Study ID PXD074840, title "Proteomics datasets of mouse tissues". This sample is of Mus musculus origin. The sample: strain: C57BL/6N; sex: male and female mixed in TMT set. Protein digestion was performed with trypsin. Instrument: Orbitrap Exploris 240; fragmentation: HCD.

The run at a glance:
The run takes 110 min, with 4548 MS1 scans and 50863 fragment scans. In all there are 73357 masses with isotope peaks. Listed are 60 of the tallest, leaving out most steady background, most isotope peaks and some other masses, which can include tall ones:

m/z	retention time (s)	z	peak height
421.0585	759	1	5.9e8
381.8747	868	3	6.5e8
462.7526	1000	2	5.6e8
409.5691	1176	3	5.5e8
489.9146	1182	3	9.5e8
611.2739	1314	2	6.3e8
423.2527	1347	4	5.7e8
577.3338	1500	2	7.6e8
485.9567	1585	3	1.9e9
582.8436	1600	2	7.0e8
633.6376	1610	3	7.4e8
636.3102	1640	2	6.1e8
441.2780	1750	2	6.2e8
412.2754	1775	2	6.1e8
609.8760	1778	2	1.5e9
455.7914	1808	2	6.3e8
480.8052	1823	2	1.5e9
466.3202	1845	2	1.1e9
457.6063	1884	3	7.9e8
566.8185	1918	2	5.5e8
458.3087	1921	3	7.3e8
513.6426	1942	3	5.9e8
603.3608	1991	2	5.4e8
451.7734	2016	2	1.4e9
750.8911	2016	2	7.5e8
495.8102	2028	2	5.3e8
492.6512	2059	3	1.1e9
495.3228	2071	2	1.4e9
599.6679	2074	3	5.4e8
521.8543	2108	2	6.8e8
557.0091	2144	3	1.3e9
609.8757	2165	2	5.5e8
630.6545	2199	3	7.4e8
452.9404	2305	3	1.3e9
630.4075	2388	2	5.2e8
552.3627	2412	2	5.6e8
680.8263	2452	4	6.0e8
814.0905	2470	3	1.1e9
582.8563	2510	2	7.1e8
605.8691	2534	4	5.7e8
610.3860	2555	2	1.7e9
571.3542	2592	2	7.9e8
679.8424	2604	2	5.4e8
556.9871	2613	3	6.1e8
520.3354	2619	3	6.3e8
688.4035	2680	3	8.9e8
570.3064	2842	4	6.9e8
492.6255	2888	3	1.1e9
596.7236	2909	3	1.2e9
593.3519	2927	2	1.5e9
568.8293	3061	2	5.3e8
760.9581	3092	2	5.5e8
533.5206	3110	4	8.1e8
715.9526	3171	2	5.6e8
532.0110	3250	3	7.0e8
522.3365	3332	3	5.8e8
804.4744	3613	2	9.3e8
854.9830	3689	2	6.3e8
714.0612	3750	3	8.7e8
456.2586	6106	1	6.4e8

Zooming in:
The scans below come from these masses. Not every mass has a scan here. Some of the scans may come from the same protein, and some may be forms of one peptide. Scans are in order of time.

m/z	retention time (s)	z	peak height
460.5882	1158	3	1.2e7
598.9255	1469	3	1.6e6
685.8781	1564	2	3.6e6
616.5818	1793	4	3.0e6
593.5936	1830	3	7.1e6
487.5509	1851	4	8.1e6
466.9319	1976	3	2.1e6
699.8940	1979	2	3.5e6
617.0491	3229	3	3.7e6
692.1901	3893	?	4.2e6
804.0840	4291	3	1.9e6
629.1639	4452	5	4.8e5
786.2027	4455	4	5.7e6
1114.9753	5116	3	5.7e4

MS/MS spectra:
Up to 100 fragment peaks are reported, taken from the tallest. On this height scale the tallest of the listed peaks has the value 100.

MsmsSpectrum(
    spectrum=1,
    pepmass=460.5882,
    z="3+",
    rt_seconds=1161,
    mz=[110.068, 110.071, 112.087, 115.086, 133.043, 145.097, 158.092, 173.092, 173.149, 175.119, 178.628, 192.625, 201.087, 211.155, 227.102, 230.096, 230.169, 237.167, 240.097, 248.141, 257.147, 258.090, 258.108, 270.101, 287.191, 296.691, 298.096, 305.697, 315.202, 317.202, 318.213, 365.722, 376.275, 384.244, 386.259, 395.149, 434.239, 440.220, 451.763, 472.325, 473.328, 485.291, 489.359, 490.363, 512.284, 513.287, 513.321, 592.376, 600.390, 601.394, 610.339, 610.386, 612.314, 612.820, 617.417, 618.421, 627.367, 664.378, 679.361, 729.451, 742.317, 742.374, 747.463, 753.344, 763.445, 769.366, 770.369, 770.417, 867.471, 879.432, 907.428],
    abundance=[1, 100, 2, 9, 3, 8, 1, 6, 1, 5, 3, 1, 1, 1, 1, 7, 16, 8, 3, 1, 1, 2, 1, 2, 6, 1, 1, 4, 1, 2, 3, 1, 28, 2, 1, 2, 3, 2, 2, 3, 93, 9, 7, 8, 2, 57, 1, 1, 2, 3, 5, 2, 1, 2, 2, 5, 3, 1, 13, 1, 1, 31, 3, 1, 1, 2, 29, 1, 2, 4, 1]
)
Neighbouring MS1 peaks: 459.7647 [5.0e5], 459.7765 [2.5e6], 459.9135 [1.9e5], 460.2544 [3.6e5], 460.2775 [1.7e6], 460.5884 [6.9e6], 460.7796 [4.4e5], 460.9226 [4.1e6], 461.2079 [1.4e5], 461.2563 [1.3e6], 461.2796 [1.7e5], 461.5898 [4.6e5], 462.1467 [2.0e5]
Interpreted peaks: 376.275: y1 +K[TMT6plex], 473.328: y2 +P, 237.167: y2²⁺, 610.386: y3 +H, 305.697: y3²⁺, 770.417: y4 +C[Carbamidomethyl], 867.471: y5 +P, 434.239: y5²⁺, 287.191: b1 +[TMT6plex]-G, 384.244: b2 +P, 513.287: b3 +E, 610.339: b4 +P, 770.369: b5 +C[Carbamidomethyl], 907.428: b6 +H, 592.376: y3-H2O, 485.291: a3, 742.374: a5, 879.432: a6, 227.102: int. PE, 230.096: int. PC[Carbamidomethyl]-CO, 258.090: int. PC[Carbamidomethyl], 270.101: int. C[Carbamidomethyl]H-CO, 298.096: int. C[Carbamidomethyl]H, 395.149: int. PC[Carbamidomethyl]H, 110.071: imm. H, 133.043: imm. C(cam), 230.169: intact tag
Putative peptide: [TMT6plex]-GPEPC[Carbamidomethyl]HPK[TMT6plex]
Match confidence: very strong, 99%
Alternative assignments: n/a
Protein: Cornifin-A (Sprr1a, Q62266)

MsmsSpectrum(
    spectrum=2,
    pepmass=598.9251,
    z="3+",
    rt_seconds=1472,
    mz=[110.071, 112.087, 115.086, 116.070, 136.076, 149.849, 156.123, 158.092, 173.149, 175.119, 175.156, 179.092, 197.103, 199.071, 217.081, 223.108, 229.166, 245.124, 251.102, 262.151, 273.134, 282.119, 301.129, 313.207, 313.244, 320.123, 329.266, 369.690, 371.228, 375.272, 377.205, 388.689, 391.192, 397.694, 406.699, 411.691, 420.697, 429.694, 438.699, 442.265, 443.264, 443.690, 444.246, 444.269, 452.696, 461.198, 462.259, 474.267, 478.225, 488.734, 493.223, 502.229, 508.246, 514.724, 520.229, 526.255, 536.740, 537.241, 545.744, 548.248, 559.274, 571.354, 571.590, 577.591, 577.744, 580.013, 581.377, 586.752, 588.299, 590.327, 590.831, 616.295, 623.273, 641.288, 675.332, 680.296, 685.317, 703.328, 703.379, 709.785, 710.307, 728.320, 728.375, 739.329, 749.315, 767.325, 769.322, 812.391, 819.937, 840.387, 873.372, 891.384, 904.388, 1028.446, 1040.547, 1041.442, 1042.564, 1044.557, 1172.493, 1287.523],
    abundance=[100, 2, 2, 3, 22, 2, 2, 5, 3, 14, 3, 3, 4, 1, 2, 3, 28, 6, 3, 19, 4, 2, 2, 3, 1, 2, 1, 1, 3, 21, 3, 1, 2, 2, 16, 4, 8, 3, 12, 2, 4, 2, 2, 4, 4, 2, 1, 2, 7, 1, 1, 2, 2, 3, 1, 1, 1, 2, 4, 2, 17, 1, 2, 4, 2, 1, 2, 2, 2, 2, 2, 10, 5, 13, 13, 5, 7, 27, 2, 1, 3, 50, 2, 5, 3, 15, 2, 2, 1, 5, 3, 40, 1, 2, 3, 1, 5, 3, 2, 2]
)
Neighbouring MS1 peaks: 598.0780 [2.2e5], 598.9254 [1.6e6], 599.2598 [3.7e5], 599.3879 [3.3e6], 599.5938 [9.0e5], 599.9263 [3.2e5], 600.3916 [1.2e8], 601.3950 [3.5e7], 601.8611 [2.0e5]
Interpreted peaks: 175.119: y1 +R, 262.151: y2 +S, 391.192: y3 +E, 478.225: y4 +S, 641.288: y5 +Y, 728.320: y6 +S, 891.384: y7 +Y, 1028.446: y8 +H, 514.724: y8²⁺, 1172.493: y10 +GS, 586.752: y10²⁺, 1287.523: y11 +N[Deamidated], 709.785: y12²⁺ +M, 377.205: b1 +[TMT6plex]-M[Oxidation], 508.246: b2 +M, 623.273: b3 +N[Deamidated], 680.296: b4 +G, 767.325: b5 +S, 904.388: b6 +H, 452.696: b6²⁺, 577.744: b8²⁺ +YS, 158.092: y1-NH3, 245.124: y2-NH3, 461.198: y4-NH3, 710.307: y6-H2O, 873.372: y7-H2O, 444.246: b2-CH4SO, 559.274: b3-CH4SO, 616.295: b4-CH4SO, 703.328: b5-CH4SO, 749.315: b5-H2O, 840.387: b6-CH4SO, 443.690: b6-H2O²⁺, 739.329: a5, 577.591: prec-CH4SO³⁺, 199.071: int. SE-H2O, 217.081: int. SE, 223.108: int. YS-CO, 251.102: int. YS, 273.134: int. HY-CO, 282.119: int. GSH, 301.129: int. HY, 110.071: imm. H, 112.087: imm. R-NH3, 136.076: imm. Y
Putative peptide: [TMT6plex]-M[Oxidation]MN[Deamidated]GSHYSYSESR
Match confidence: strong, 95%
Alternative assignments: n/a
Protein: Parkinson disease protein 7 homolog (Park7, Q99LX0)

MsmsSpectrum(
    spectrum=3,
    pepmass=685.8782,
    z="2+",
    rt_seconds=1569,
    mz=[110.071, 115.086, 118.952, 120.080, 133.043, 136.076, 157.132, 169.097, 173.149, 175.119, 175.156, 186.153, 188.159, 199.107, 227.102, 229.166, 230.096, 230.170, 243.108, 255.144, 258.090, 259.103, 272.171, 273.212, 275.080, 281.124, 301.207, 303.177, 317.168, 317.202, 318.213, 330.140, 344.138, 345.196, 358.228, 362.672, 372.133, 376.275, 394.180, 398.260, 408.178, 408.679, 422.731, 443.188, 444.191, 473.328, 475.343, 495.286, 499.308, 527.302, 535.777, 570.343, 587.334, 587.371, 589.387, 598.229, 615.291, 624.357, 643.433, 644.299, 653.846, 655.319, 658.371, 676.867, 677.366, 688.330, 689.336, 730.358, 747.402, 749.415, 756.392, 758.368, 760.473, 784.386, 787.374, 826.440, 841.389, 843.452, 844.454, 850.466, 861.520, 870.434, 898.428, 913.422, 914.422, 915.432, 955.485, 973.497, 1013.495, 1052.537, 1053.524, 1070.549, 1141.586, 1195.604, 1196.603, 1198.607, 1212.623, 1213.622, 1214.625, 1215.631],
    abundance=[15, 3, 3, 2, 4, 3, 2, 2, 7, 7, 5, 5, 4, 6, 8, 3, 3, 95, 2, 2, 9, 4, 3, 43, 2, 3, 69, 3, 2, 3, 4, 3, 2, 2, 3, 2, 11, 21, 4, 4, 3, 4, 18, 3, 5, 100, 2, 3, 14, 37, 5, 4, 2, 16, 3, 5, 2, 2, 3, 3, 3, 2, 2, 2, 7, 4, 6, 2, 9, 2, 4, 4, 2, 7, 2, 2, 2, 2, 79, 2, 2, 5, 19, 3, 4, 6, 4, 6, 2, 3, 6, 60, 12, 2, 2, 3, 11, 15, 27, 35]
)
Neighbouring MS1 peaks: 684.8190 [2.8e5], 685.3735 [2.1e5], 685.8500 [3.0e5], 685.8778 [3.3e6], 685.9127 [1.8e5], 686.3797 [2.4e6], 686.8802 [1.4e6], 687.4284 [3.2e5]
Interpreted peaks: 376.275: y1 +K[TMT6plex], 473.328: y2 +P, 587.371: y3 +N, 747.402: y4 +C[Carbamidomethyl], 844.454: y5 +P, 422.731: y5²⁺, 973.497: y6 +E, 1070.549: y7 +P, 535.777: y7²⁺, 301.207: b1 +[TMT6plex]-A, 398.260: b2 +P, 527.302: b3 +E, 624.357: b4 +P, 784.386: b5 +C[Carbamidomethyl], 898.428: b6 +N, 570.343: y3-NH3, 955.485: y6-H2O, 1052.537: y7-H2O, 1053.524: y7-NH3, 273.212: a1, 499.308: a3, 756.392: a5, 870.434: a6, 676.867: prec-H2O²⁺, 677.366: prec-NH3²⁺, 199.107: int. PE-CO, 227.102: int. PE, 230.096: int. PC[Carbamidomethyl]-CO, 258.090: int. PC[Carbamidomethyl], 275.080: int. C[Carbamidomethyl]N, 372.133: int. PC[Carbamidomethyl]N, 598.229: int. PEPC[Carbamidomethyl]N, 133.043: imm. C(cam), 230.170: intact tag
Putative peptide: [TMT6plex]-APEPC[Carbamidomethyl]NPK[TMT6plex]
Match confidence: very strong, 99%
Alternative assignments: n/a
Protein: Cornifin-A (Sprr1a, Q62266)

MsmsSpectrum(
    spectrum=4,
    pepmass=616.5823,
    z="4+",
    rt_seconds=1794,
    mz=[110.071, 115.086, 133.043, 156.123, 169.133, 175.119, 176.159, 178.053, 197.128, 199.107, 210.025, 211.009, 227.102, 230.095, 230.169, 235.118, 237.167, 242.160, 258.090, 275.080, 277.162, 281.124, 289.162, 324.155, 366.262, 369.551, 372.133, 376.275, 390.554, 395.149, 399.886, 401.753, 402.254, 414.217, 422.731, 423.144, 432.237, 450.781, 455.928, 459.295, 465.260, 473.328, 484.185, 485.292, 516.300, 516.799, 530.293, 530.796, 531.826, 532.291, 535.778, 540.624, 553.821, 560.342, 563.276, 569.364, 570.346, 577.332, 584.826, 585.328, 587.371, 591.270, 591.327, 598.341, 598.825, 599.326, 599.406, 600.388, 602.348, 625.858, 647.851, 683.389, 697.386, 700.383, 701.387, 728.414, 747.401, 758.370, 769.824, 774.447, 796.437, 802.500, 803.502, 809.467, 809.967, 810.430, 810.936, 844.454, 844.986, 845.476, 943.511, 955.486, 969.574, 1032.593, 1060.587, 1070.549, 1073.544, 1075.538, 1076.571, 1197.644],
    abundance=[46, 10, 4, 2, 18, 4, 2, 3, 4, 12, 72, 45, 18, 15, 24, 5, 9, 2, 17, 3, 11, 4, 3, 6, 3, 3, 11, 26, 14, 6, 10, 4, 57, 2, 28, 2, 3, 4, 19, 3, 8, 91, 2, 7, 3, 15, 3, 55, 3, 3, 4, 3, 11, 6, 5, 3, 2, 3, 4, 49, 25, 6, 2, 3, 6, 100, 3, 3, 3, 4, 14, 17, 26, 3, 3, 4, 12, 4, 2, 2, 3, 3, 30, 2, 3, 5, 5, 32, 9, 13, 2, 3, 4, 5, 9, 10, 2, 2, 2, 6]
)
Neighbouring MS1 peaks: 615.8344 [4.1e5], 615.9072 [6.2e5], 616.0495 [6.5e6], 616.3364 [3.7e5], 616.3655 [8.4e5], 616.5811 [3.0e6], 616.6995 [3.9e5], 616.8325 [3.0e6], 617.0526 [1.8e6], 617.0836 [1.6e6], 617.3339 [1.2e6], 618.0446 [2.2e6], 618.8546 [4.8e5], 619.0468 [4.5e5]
Interpreted peaks: 376.275: y1 +K[TMT6plex], 473.328: y2 +P, 237.167: y2²⁺, 587.371: y3 +N, 747.401: y4 +C[Carbamidomethyl], 844.454: y5 +P, 422.731: y5²⁺, 1070.549: y7 +PE, 535.778: y7²⁺, 803.502: b3 +[TMT6plex]-TK[TMT6plex]D, 402.254: b3²⁺, 450.781: b4²⁺ +P, 1060.587: b5 +C[Carbamidomethyl], 530.796: b5²⁺, 1197.644: b6 +H, 599.326: b6²⁺, 399.886: b6³⁺, 647.851: b7²⁺ +P, 432.237: b7³⁺, 697.386: b8²⁺ +V, 465.260: b8³⁺, 810.430: b10²⁺ +PE, 540.624: b10³⁺, 569.364: y3-H2O, 570.346: y3-NH3, 414.217: y5-NH3²⁺, 955.486: y6-H2O, 1032.593: a5, 169.133: int. PV-CO, 197.128: int. PV, 199.107: int. PE-CO, 227.102: int. PE, 230.095: int. PC[Carbamidomethyl]-CO, 235.118: int. HP, 258.090: int. PC[Carbamidomethyl], 275.080: int. C[Carbamidomethyl]N, 324.155: int. PEP, 372.133: int. PC[Carbamidomethyl]N, 395.149: int. PC[Carbamidomethyl]H, 484.185: int. PEPC[Carbamidomethyl], 591.270: int. PC[Carbamidomethyl]HPV, 110.071: imm. H, 133.043: imm. C(cam), 230.169: intact tag, 810.936: b10²⁺ iso1
Putative peptide: [TMT6plex]-TK[TMT6plex]DPC[Carbamidomethyl]HPVPEPC[Carbamidomethyl]NPK[TMT6plex]
Match confidence: very strong, 99%
Alternative assignments: n/a
Protein: Cornifin-A (Sprr1a, Q62266)

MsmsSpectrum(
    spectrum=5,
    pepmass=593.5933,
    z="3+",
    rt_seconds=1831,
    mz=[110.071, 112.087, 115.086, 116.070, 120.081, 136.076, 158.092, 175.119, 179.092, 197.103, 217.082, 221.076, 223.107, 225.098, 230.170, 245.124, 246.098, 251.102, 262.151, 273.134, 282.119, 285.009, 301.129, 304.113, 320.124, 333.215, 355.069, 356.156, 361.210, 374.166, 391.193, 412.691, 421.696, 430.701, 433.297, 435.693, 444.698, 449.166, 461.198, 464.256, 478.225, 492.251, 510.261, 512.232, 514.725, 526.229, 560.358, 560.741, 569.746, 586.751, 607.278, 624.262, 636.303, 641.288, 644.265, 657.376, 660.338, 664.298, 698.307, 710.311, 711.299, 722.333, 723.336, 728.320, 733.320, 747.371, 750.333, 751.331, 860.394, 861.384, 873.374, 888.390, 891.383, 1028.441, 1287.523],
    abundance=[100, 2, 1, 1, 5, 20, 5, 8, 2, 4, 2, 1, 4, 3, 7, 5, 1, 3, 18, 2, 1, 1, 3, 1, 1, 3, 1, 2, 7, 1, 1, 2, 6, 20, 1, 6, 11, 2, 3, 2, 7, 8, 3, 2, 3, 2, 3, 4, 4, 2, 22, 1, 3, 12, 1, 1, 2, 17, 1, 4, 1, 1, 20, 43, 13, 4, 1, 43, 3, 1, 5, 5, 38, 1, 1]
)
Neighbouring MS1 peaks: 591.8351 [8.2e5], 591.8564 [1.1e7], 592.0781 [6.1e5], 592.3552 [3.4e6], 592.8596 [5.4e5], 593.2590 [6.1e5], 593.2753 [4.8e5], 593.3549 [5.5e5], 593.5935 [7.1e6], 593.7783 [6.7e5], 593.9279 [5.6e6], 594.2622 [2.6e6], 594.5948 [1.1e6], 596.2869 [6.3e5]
Compared with scan 2, the neutral mass is about 16.00 Da lighter. Recurring here: that scan's y4, y5, y6, y7, y8, y8²⁺, y10²⁺ and y11. Moved by the same mass: that scan's b1 to 361.210, b2 to 492.251, b3 to 607.278, b4 to 664.298, b5 to 751.331.
Interpreted peaks: 175.119: y1 +R, 262.151: y2 +S, 391.193: y3 +E, 478.225: y4 +S, 641.288: y5 +Y, 728.320: y6 +S, 891.383: y7 +Y, 1028.441: y8 +H, 514.725: y8²⁺, 586.751: y10²⁺ +GS, 1287.523: y11 +N[Deamidated], 644.265: y11²⁺, 361.210: b1 +[TMT6plex]-M, 492.251: b2 +M, 607.278: b3 +N[Deamidated], 664.298: b4 +G, 751.331: b5 +S, 888.390: b6 +H, 444.698: b6²⁺, 526.229: b7²⁺ +Y, 569.746: b8²⁺ +S, 158.092: y1-NH3, 245.124: y2-NH3, 374.166: y3-NH3, 461.198: y4-NH3, 624.262: y5-NH3, 710.311: y6-H2O, 711.299: y6-NH3, 873.374: y7-H2O, 733.320: b5-H2O, 435.693: b6-H2O²⁺, 560.741: b8-H2O²⁺, 333.215: a1, 464.256: a2, 636.303: a4, 723.336: a5, 860.394: a6, 197.103: int. SH-CO, 217.082: int. SE, 223.107: int. YS-CO, 225.098: int. SH, 251.102: int. YS, 273.134: int. HY-CO, 282.119: int. GSH, 301.129: int. HY, 304.113: int. SES, 110.071: imm. H, 112.087: imm. R-NH3, 136.076: imm. Y, 230.170: intact tag
Putative peptide: [TMT6plex]-MMN[Deamidated]GSHYSYSESR
Match confidence: very strong, 99%
Alternative assignments: n/a
Protein: Parkinson disease protein 7 homolog (Park7, Q99LX0)

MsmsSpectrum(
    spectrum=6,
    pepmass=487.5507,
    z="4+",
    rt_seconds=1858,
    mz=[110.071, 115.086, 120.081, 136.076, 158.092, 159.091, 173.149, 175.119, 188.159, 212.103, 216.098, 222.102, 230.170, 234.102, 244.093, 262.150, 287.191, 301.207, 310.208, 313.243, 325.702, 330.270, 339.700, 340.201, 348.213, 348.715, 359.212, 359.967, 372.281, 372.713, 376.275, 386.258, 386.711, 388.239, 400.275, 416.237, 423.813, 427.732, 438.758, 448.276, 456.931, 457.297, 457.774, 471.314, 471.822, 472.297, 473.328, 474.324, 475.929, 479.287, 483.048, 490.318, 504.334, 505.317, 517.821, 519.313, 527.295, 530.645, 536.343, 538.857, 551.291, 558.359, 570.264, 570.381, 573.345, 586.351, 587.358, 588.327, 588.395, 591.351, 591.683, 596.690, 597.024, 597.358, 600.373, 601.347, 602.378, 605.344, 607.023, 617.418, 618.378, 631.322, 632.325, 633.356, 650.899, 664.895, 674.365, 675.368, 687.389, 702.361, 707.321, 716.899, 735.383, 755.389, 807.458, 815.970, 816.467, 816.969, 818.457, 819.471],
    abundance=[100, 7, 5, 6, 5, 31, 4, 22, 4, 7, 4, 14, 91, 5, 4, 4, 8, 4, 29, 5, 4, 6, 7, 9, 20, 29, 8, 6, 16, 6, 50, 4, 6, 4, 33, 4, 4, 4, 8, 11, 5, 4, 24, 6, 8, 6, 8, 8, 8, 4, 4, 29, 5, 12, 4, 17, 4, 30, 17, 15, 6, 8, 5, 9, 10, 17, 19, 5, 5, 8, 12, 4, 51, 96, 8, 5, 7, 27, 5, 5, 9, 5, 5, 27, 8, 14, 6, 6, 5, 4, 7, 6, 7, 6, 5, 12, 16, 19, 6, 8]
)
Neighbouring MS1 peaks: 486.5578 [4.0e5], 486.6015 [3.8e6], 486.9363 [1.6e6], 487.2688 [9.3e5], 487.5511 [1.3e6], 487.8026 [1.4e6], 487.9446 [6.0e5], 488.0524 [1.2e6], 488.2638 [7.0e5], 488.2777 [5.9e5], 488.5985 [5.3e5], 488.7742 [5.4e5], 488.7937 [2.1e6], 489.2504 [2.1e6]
Interpreted peaks: 376.275: y1 +K[TMT6plex], 310.208: y3²⁺ +SR, 438.758: y5²⁺ +QE, 359.212: b1 +[TMT6plex]-E, 472.297: b2 +I, 471.822: b4²⁺ +LK[TMT6plex], 536.343: b5²⁺ +E, 600.373: b6²⁺ +Q, 664.895: b7²⁺ +E, 602.378: y3-NH3, 483.048: prec-H2O⁴⁺, 230.170: intact tag
Putative peptide: [TMT6plex]-EILK[TMT6plex]EQESRK[TMT6plex]
Match confidence: strong, 90%
Alternative assignments: n/a
Protein: Parkinson disease protein 7 homolog (Park7, Q99LX0)

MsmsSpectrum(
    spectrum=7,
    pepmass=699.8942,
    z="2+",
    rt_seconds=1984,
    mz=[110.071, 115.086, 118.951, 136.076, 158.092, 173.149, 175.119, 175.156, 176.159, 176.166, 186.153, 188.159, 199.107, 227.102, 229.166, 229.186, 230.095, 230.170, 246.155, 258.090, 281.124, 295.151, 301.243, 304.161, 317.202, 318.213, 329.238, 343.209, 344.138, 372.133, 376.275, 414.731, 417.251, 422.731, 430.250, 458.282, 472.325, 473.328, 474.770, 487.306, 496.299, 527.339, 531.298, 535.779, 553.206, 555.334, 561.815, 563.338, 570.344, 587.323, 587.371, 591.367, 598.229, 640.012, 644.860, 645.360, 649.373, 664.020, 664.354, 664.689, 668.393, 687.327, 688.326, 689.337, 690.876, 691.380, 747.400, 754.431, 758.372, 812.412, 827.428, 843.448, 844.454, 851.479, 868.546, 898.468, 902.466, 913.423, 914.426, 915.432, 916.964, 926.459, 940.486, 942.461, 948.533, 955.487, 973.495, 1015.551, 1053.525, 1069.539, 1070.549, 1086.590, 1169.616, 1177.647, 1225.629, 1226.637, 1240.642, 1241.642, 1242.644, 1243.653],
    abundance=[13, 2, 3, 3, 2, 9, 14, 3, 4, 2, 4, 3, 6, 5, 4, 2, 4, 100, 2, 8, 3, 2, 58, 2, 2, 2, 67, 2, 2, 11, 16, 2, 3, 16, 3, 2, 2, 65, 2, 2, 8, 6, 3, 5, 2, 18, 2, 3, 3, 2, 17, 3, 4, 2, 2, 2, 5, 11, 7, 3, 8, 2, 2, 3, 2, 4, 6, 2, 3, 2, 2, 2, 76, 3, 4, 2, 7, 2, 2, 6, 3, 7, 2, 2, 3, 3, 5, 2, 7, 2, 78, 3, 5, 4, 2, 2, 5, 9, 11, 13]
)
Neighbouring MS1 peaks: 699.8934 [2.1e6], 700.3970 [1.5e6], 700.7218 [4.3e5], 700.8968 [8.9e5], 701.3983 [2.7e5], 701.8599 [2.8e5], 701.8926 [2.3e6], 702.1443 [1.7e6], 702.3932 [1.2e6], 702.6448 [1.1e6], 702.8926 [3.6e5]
Compared with scan 4, this peptide measures about 1064.53 Da lighter. Shared peaks include that scan's y1, y2, y3, y4, y5, y5²⁺, y7 and y7²⁺.
Interpreted peaks: 376.275: y1 +K[TMT6plex], 473.328: y2 +P, 587.371: y3 +N, 747.400: y4 +C[Carbamidomethyl], 844.454: y5 +P, 422.731: y5²⁺, 973.495: y6 +E, 1070.549: y7 +P, 535.779: y7²⁺, 329.238: b1 +[TMT6plex]-V, 555.334: b3 +PE, 812.412: b5 +PC[Carbamidomethyl], 926.459: b6 +N, 570.344: y3-NH3, 827.428: y5-NH3, 955.487: y6-H2O, 1053.525: y7-NH3, 301.243: a1, 527.339: a3, 898.468: a6, 691.380: prec-NH3²⁺, 199.107: int. PE-CO, 227.102: int. PE, 230.095: int. PC[Carbamidomethyl]-CO, 258.090: int. PC[Carbamidomethyl], 372.133: int. PC[Carbamidomethyl]N, 598.229: int. PEPC[Carbamidomethyl]N, 230.170: intact tag
Putative peptide: [TMT6plex]-VPEPC[Carbamidomethyl]NPK[TMT6plex]
Match confidence: very strong, 99%
Alternative assignments: n/a
Protein: Cornifin-A (Sprr1a, Q62266)

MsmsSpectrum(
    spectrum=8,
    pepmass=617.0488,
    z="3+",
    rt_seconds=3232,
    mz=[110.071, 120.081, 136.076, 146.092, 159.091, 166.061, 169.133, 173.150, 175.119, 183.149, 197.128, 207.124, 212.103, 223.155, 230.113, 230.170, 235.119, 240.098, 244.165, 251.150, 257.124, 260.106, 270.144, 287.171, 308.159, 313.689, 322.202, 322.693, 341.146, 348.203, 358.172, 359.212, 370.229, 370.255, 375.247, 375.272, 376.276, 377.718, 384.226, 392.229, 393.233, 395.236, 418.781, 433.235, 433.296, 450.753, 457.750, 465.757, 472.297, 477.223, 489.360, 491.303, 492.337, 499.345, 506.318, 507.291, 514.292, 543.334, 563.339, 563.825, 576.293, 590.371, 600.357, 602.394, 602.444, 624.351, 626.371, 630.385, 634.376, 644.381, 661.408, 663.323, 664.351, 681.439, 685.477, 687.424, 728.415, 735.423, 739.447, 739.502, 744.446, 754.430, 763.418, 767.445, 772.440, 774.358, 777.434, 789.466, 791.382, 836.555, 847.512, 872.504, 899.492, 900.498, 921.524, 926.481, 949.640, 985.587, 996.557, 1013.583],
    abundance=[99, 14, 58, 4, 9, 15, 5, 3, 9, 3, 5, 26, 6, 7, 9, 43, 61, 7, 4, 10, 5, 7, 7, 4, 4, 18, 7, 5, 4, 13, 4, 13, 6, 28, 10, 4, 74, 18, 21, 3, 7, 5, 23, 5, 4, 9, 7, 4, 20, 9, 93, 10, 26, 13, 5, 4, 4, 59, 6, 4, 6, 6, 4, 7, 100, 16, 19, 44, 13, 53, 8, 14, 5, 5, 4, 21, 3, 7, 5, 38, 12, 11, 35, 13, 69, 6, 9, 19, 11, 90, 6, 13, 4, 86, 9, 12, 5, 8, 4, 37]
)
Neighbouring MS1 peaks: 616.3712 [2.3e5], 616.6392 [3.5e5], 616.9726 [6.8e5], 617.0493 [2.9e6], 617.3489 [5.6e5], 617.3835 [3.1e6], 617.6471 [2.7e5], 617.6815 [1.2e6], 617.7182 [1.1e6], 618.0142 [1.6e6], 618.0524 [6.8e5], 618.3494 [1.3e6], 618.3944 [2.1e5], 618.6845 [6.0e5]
Interpreted peaks: 376.276: y1 +K[TMT6plex], 489.360: y2 +L, 602.444: y3 +L, 739.502: y4 +H, 370.255: y4²⁺, 836.555: y5 +P, 418.781: y5²⁺, 949.640: y6 +L, 359.212: b1 +[TMT6plex]-E, 472.297: b2 +L, 543.334: b3 +A, 644.381: b4 +T, 772.440: b5 +Q, 900.498: b6 +Q, 1013.583: b7 +L, 624.351: b9²⁺ +PH, 626.371: b4-H2O, 754.430: b5-H2O, 996.557: b7-NH3, 744.446: a5, 872.504: a6, 985.587: a7, 207.124: int. PH-CO, 212.103: int. TQ-H2O, 223.155: int. HL-CO, 230.113: int. TQ, 235.119: int. PH, 251.150: int. HL, 257.124: int. QQ, 348.203: int. LPH, 358.172: int. TQQ, 110.071: imm. H, 230.170: intact tag
Putative peptide: [TMT6plex]-ELATQQLPHLLK[TMT6plex]
Match confidence: very strong, 99%
Alternative assignments: n/a
Protein: Protein S100-A13 (S100a13, P97352)
Further peaks fit a co-eluting peptide: [TMT6plex]-YLGAEYMQSVGNMR/3 at m/z 616.64, with 175.119: y1, 477.223: y4, 506.318: b2, 563.339: b3, 576.293: y5, 634.376: b4, 663.323: y6, 763.418: b5, 791.382: y7, 926.481: b6

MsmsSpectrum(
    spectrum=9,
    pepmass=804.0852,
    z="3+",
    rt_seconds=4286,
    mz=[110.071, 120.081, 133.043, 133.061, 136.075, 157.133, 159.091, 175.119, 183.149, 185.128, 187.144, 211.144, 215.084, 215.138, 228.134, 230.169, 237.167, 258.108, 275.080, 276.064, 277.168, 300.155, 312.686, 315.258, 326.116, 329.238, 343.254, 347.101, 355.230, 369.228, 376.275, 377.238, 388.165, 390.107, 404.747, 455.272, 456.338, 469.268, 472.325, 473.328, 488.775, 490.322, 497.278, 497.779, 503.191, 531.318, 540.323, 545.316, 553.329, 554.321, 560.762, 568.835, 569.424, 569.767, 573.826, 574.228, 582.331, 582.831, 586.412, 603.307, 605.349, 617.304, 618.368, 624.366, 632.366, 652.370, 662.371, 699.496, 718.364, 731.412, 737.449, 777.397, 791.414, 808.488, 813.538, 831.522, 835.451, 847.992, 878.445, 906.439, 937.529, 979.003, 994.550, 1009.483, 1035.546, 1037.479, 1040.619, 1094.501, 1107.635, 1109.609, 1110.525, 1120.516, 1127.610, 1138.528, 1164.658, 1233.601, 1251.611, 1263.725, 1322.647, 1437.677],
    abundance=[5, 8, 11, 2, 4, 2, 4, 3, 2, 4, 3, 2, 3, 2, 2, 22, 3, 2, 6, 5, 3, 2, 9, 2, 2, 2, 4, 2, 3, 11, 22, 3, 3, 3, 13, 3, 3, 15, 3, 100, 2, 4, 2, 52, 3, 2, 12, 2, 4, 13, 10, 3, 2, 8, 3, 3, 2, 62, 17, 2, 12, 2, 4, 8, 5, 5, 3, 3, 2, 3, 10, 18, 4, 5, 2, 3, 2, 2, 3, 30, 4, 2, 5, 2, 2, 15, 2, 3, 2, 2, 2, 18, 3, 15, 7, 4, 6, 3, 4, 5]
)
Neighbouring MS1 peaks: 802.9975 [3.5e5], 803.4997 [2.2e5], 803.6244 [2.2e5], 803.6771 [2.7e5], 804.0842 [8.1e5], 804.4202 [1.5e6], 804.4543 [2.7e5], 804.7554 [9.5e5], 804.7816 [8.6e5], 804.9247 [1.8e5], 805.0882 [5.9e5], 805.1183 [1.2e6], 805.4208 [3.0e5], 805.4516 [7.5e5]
Interpreted peaks: 376.275: y1 +K[TMT6plex], 473.328: y2 +P, 237.167: y2²⁺, 586.412: y3 +L, 699.496: y4 +L, 813.538: y5 +N, 377.238: b1 +[TMT6plex]-F, 490.322: b2 +L, 605.349: b3 +D, 662.371: b4 +G, 777.397: b5 +D, 906.439: b6 +E, 1037.479: b7 +M, 1138.528: b8 +T, 1251.611: b9 +L, 1322.647: b10 +A, 1437.677: b11 +D, 1120.516: b8-H2O, 1233.601: b9-H2O, 878.445: a6, 1009.483: a7, 300.155: int. LAD, 347.101: int. ADC[Carbamidomethyl], 388.165: int. C[Carbamidomethyl]NL, 390.107: int. DC[Carbamidomethyl]N, 503.191: int. DC[Carbamidomethyl]NL, 120.081: imm. F, 133.043: imm. C(cam), 230.169: intact tag
Putative peptide: [TMT6plex]-FLDGDEMTLADC[Carbamidomethyl]NLLPK[TMT6plex]
Match confidence: very strong, 99%
Alternative assignments: n/a
Protein: Chloride intracellular channel protein 4 (Clic4, Q9QYB1)

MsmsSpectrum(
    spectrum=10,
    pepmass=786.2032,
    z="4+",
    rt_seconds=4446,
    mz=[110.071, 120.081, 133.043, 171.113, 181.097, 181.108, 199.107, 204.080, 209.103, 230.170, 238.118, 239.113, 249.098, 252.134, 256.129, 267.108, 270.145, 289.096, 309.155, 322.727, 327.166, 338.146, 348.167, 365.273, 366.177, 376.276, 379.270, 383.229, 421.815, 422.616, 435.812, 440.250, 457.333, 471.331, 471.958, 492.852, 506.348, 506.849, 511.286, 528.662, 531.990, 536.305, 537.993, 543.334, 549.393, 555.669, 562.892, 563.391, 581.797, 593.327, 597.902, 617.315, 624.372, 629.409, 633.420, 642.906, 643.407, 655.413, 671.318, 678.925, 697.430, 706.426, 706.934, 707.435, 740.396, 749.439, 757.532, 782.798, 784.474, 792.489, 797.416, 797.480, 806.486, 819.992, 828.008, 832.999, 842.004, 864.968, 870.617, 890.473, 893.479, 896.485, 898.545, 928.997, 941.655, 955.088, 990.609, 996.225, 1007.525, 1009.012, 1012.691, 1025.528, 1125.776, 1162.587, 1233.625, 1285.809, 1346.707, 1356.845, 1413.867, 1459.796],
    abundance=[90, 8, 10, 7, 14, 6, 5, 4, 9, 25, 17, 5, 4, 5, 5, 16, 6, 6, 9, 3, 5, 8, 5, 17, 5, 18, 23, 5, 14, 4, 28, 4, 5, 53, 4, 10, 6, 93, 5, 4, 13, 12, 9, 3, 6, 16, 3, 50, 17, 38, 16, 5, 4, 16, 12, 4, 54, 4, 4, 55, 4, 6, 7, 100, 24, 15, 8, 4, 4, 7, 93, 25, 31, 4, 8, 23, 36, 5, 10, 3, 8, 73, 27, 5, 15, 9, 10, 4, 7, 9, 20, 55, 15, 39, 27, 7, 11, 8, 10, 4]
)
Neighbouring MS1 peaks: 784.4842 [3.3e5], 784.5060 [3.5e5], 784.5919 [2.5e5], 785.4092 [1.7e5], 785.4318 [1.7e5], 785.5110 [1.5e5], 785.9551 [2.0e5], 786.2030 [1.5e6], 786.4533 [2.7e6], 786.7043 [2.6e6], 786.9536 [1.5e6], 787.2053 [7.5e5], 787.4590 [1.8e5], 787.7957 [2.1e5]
Interpreted peaks: 376.276: y1 +K[TMT6plex], 536.305: y2 +C[Carbamidomethyl], 593.327: y3 +G, 740.396: y4 +F, 797.416: y5 +G, 896.485: y6 +V, 1025.528: y7 +E, 1162.587: y8 +H, 581.797: y8²⁺, 1233.625: y9 +A, 617.315: y9²⁺, 1346.707: y10 +L, 1459.796: y11 +L, 864.968: y14²⁺ +PTA, 893.479: y15²⁺ +G, 928.997: y16²⁺ +A, 1009.012: y17²⁺ +C[Carbamidomethyl], 322.727: b2²⁺ +[TMT6plex]-K[TMT6plex]G, 757.532: b3 +L, 379.270: b3²⁺, 870.617: b4 +I, 435.812: b4²⁺, 941.655: b5 +A, 471.331: b5²⁺, 1012.691: b6 +A, 506.849: b6²⁺, 1125.776: b7 +I, 563.391: b7²⁺, 1285.809: b8 +C[Carbamidomethyl], 643.407: b8²⁺, 1356.845: b9 +A, 678.925: b9²⁺, 1413.867: b10 +G, 707.435: b10²⁺, 806.486: b12²⁺ +PT, 842.004: b13²⁺ +A, 898.545: b14²⁺ +L, 955.088: b15²⁺ +L, 990.609: b16²⁺ +A, 706.426: b17³⁺ +H, 749.439: b18³⁺ +E, 1007.525: y7-H2O, 797.480: b12-H2O²⁺, 832.999: b13-H2O²⁺, 171.113: int. GL, 181.097: int. PT-H2O, 181.108: int. AH-CO, 199.107: int. PT, 209.103: int. AH, 238.118: int. GPT-H2O, 239.113: int. HE-CO, 249.098: int. HE-H2O, 252.134: int. PTA-H2O, 256.129: int. GPT, 267.108: int. HE, 270.145: int. PTA, 289.096: int. C[Carbamidomethyl]AG, 327.166: int. AGPT, 338.146: int. AHE, 348.167: int. HEV-H2O, 366.177: int. HEV, 383.229: int. PTAL, 110.071: imm. H, 120.081: imm. F, 133.043: imm. C(cam), 230.170: intact tag
Putative peptide: [TMT6plex]-K[TMT6plex]GLIAAIC[Carbamidomethyl]AGPTALLAHEVGFGC[Carbamidomethyl]K[TMT6plex]
Match confidence: very strong, 99%
Alternative assignments: n/a
Protein: Parkinson disease protein 7 homolog (Park7, Q99LX0)

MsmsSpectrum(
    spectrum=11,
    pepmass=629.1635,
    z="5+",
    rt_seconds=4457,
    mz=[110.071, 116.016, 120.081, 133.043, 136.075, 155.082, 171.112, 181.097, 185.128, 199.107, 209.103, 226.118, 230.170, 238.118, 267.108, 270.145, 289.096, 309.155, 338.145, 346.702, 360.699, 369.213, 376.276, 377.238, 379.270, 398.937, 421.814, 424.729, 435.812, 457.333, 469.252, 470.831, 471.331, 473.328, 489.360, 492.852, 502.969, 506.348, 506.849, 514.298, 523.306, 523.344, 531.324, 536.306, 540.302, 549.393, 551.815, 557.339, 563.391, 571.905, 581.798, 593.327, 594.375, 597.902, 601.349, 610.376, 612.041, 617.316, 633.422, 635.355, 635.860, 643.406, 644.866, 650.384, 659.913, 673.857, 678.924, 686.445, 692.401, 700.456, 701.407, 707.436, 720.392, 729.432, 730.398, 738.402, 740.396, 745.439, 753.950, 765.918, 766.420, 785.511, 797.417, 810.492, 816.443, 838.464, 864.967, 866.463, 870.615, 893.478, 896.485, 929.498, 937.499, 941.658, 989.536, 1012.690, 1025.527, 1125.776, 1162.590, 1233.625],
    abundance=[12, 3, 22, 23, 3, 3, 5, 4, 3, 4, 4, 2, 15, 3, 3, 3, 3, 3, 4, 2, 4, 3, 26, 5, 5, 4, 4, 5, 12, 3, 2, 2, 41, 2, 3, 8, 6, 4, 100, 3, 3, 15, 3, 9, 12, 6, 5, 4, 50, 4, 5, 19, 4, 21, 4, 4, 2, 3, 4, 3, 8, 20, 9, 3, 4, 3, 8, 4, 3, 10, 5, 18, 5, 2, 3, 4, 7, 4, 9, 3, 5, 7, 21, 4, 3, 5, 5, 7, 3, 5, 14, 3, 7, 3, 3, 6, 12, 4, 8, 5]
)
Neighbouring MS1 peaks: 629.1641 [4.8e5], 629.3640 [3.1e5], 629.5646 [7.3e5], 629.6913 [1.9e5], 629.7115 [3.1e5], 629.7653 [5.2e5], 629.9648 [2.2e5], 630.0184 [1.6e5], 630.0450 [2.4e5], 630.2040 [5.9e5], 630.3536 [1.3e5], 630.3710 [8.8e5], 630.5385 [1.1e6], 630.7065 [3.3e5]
Same neutral mass as scan 10, at another charge and at about the same time. The peaks in common include scan 10's y6, y7, y8, y8²⁺, y9, y9²⁺, y14²⁺ and y15²⁺.
Interpreted peaks: 376.276: y1 +K[TMT6plex], 536.306: y2 +C[Carbamidomethyl], 593.327: y3 +G, 740.396: y4 +F, 797.417: y5 +G, 896.485: y6 +V, 1025.527: y7 +E, 1162.590: y8 +H, 581.798: y8²⁺, 1233.625: y9 +A, 617.316: y9²⁺, 673.857: y10²⁺ +L, 730.398: y11²⁺ +L, 765.918: y12²⁺ +A, 816.443: y13²⁺ +T, 864.967: y14²⁺ +P, 893.478: y15²⁺ +G, 379.270: b3²⁺ +[TMT6plex]-K[TMT6plex]GL, 870.615: b4 +I, 435.812: b4²⁺, 941.658: b5 +A, 471.331: b5²⁺, 1012.690: b6 +A, 506.849: b6²⁺, 1125.776: b7 +I, 563.391: b7²⁺, 643.406: b8²⁺ +C[Carbamidomethyl], 678.924: b9²⁺ +A, 707.436: b10²⁺ +G, 155.082: int. GP, 171.112: int. GL, 181.097: int. PT-H2O, 185.128: int. IA, 199.107: int. PT, 209.103: int. AH, 226.118: int. AGP, 267.108: int. HE, 270.145: int. PTA, 289.096: int. C[Carbamidomethyl]AG, 338.145: int. AHE, 110.071: imm. H, 120.081: imm. F, 133.043: imm. C(cam), 230.170: intact tag
Putative peptide: [TMT6plex]-K[TMT6plex]GLIAAIC[Carbamidomethyl]AGPTALLAHEVGFGC[Carbamidomethyl]K[TMT6plex]
Match confidence: very strong, 99%
Alternative assignments: n/a
Protein: Parkinson disease protein 7 homolog (Park7, Q99LX0)

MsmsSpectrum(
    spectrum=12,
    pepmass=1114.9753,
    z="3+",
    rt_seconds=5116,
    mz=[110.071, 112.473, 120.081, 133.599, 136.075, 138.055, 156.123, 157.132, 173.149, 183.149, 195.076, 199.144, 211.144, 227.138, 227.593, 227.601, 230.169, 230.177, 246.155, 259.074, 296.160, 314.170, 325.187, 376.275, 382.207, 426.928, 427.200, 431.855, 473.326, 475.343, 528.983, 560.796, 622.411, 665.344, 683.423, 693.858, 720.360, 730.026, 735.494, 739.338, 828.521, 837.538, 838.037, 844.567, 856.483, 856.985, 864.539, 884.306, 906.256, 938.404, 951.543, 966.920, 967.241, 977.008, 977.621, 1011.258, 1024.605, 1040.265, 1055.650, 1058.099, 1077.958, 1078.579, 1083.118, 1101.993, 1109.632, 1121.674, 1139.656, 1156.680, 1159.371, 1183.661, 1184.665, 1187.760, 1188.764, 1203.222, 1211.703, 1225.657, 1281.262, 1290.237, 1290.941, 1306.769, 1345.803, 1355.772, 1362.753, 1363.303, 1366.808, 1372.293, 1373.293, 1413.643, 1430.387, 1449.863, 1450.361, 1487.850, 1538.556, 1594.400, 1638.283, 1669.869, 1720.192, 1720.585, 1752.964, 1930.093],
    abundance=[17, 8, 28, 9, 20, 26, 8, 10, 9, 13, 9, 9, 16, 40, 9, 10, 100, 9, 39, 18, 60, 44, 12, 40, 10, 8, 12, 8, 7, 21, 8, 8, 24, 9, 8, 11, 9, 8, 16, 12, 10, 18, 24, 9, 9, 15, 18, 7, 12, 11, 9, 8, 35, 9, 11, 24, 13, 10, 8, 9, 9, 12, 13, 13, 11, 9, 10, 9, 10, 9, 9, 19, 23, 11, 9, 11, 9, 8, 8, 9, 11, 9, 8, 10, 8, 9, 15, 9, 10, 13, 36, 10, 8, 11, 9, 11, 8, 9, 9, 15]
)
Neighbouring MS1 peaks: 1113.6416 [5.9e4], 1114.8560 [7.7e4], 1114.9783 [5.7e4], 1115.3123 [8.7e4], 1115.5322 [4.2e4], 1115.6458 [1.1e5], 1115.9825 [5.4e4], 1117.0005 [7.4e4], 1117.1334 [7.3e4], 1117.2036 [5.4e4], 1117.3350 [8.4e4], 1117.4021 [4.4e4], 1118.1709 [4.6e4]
Interpreted peaks: 376.275: y1 +K[TMT6plex], 475.343: y2 +V, 622.411: y3 +F, 735.494: y4 +L, 864.539: y5 +E, 977.621: y6 +I, 1187.760: y8 +PL, 837.538: y10²⁺ +K[TMT6plex]E, 1449.863: y19²⁺, 227.138: b2 +[Acetyl]-AL, 314.170: b3 +S, 1669.869: b13, 1078.579: b15²⁺ +K[TMT6plex]E, 1183.661: b17²⁺ +PL, 828.521: y10-H2O²⁺, 296.160: b3-H2O, 427.200: b4-H2O, 199.144: a2, 325.187: int. PLN, 382.207: int. PLNG, 120.081: imm. F, 230.169: intact tag, 838.037: y10²⁺ iso1, 1188.764: y8 iso1, 1450.361: y19²⁺ iso1
Putative peptide: [Acetyl]-ALSMPLNGLK[TMT6plex]EEDK[TMT6plex]EPLIELFVK[TMT6plex]
Match confidence: very strong, 99%
Alternative assignments: n/a
Protein: Chloride intracellular channel protein 4 (Clic4, Q9QYB1)

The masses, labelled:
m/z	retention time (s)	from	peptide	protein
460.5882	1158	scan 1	[TMT6plex]-GPEPC[Carbamidomethyl]HPK[TMT6plex]	Sprr1a
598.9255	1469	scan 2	[TMT6plex]-M[Oxidation]MN[Deamidated]GSHYSYSESR	Park7
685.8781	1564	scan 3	[TMT6plex]-APEPC[Carbamidomethyl]NPK[TMT6plex]	Sprr1a
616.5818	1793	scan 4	[TMT6plex]-TK[TMT6plex]DPC[Carbamidomethyl]HPVPEPC[Carbamidomethyl]NPK[TMT6plex]	Sprr1a
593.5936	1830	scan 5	[TMT6plex]-MMN[Deamidated]GSHYSYSESR	Park7
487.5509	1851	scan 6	[TMT6plex]-EILK[TMT6plex]EQESRK[TMT6plex]	Park7
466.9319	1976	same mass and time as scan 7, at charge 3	[TMT6plex]-VPEPC[Carbamidomethyl]NPK[TMT6plex]	Sprr1a
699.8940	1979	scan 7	[TMT6plex]-VPEPC[Carbamidomethyl]NPK[TMT6plex]	Sprr1a
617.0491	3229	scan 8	[TMT6plex]-ELATQQLPHLLK[TMT6plex]	S100a13
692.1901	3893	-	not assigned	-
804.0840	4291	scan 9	[TMT6plex]-FLDGDEMTLADC[Carbamidomethyl]NLLPK[TMT6plex]	Clic4
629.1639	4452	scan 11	[TMT6plex]-K[TMT6plex]GLIAAIC[Carbamidomethyl]AGPTALLAHEVGFGC[Carbamidomethyl]K[TMT6plex]	Park7
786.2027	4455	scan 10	[TMT6plex]-K[TMT6plex]GLIAAIC[Carbamidomethyl]AGPTALLAHEVGFGC[Carbamidomethyl]K[TMT6plex]	Park7
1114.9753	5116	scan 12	[Acetyl]-ALSMPLNGLK[TMT6plex]EEDK[TMT6plex]EPLIELFVK[TMT6plex]	Clic4

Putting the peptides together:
- Scans 1, 3, 4 and 7: 4 peptides of Cornifin-A (Sprr1a, Q62266). These scans cover residues 37-59 and 68-75 of its 144 residues.
- Scans 2, 5, 6, 10 and 11: 3 peptides of Parkinson disease protein 7 homolog (Park7, Q99LX0). These scans cover residues 90-122 and 133-145 of its 189 residues.
- Scans 9 and 12: 2 peptides of Chloride intracellular channel protein 4 (Clic4, Q9QYB1). These scans cover residues 2-24 and 178-194 of its 253 residues.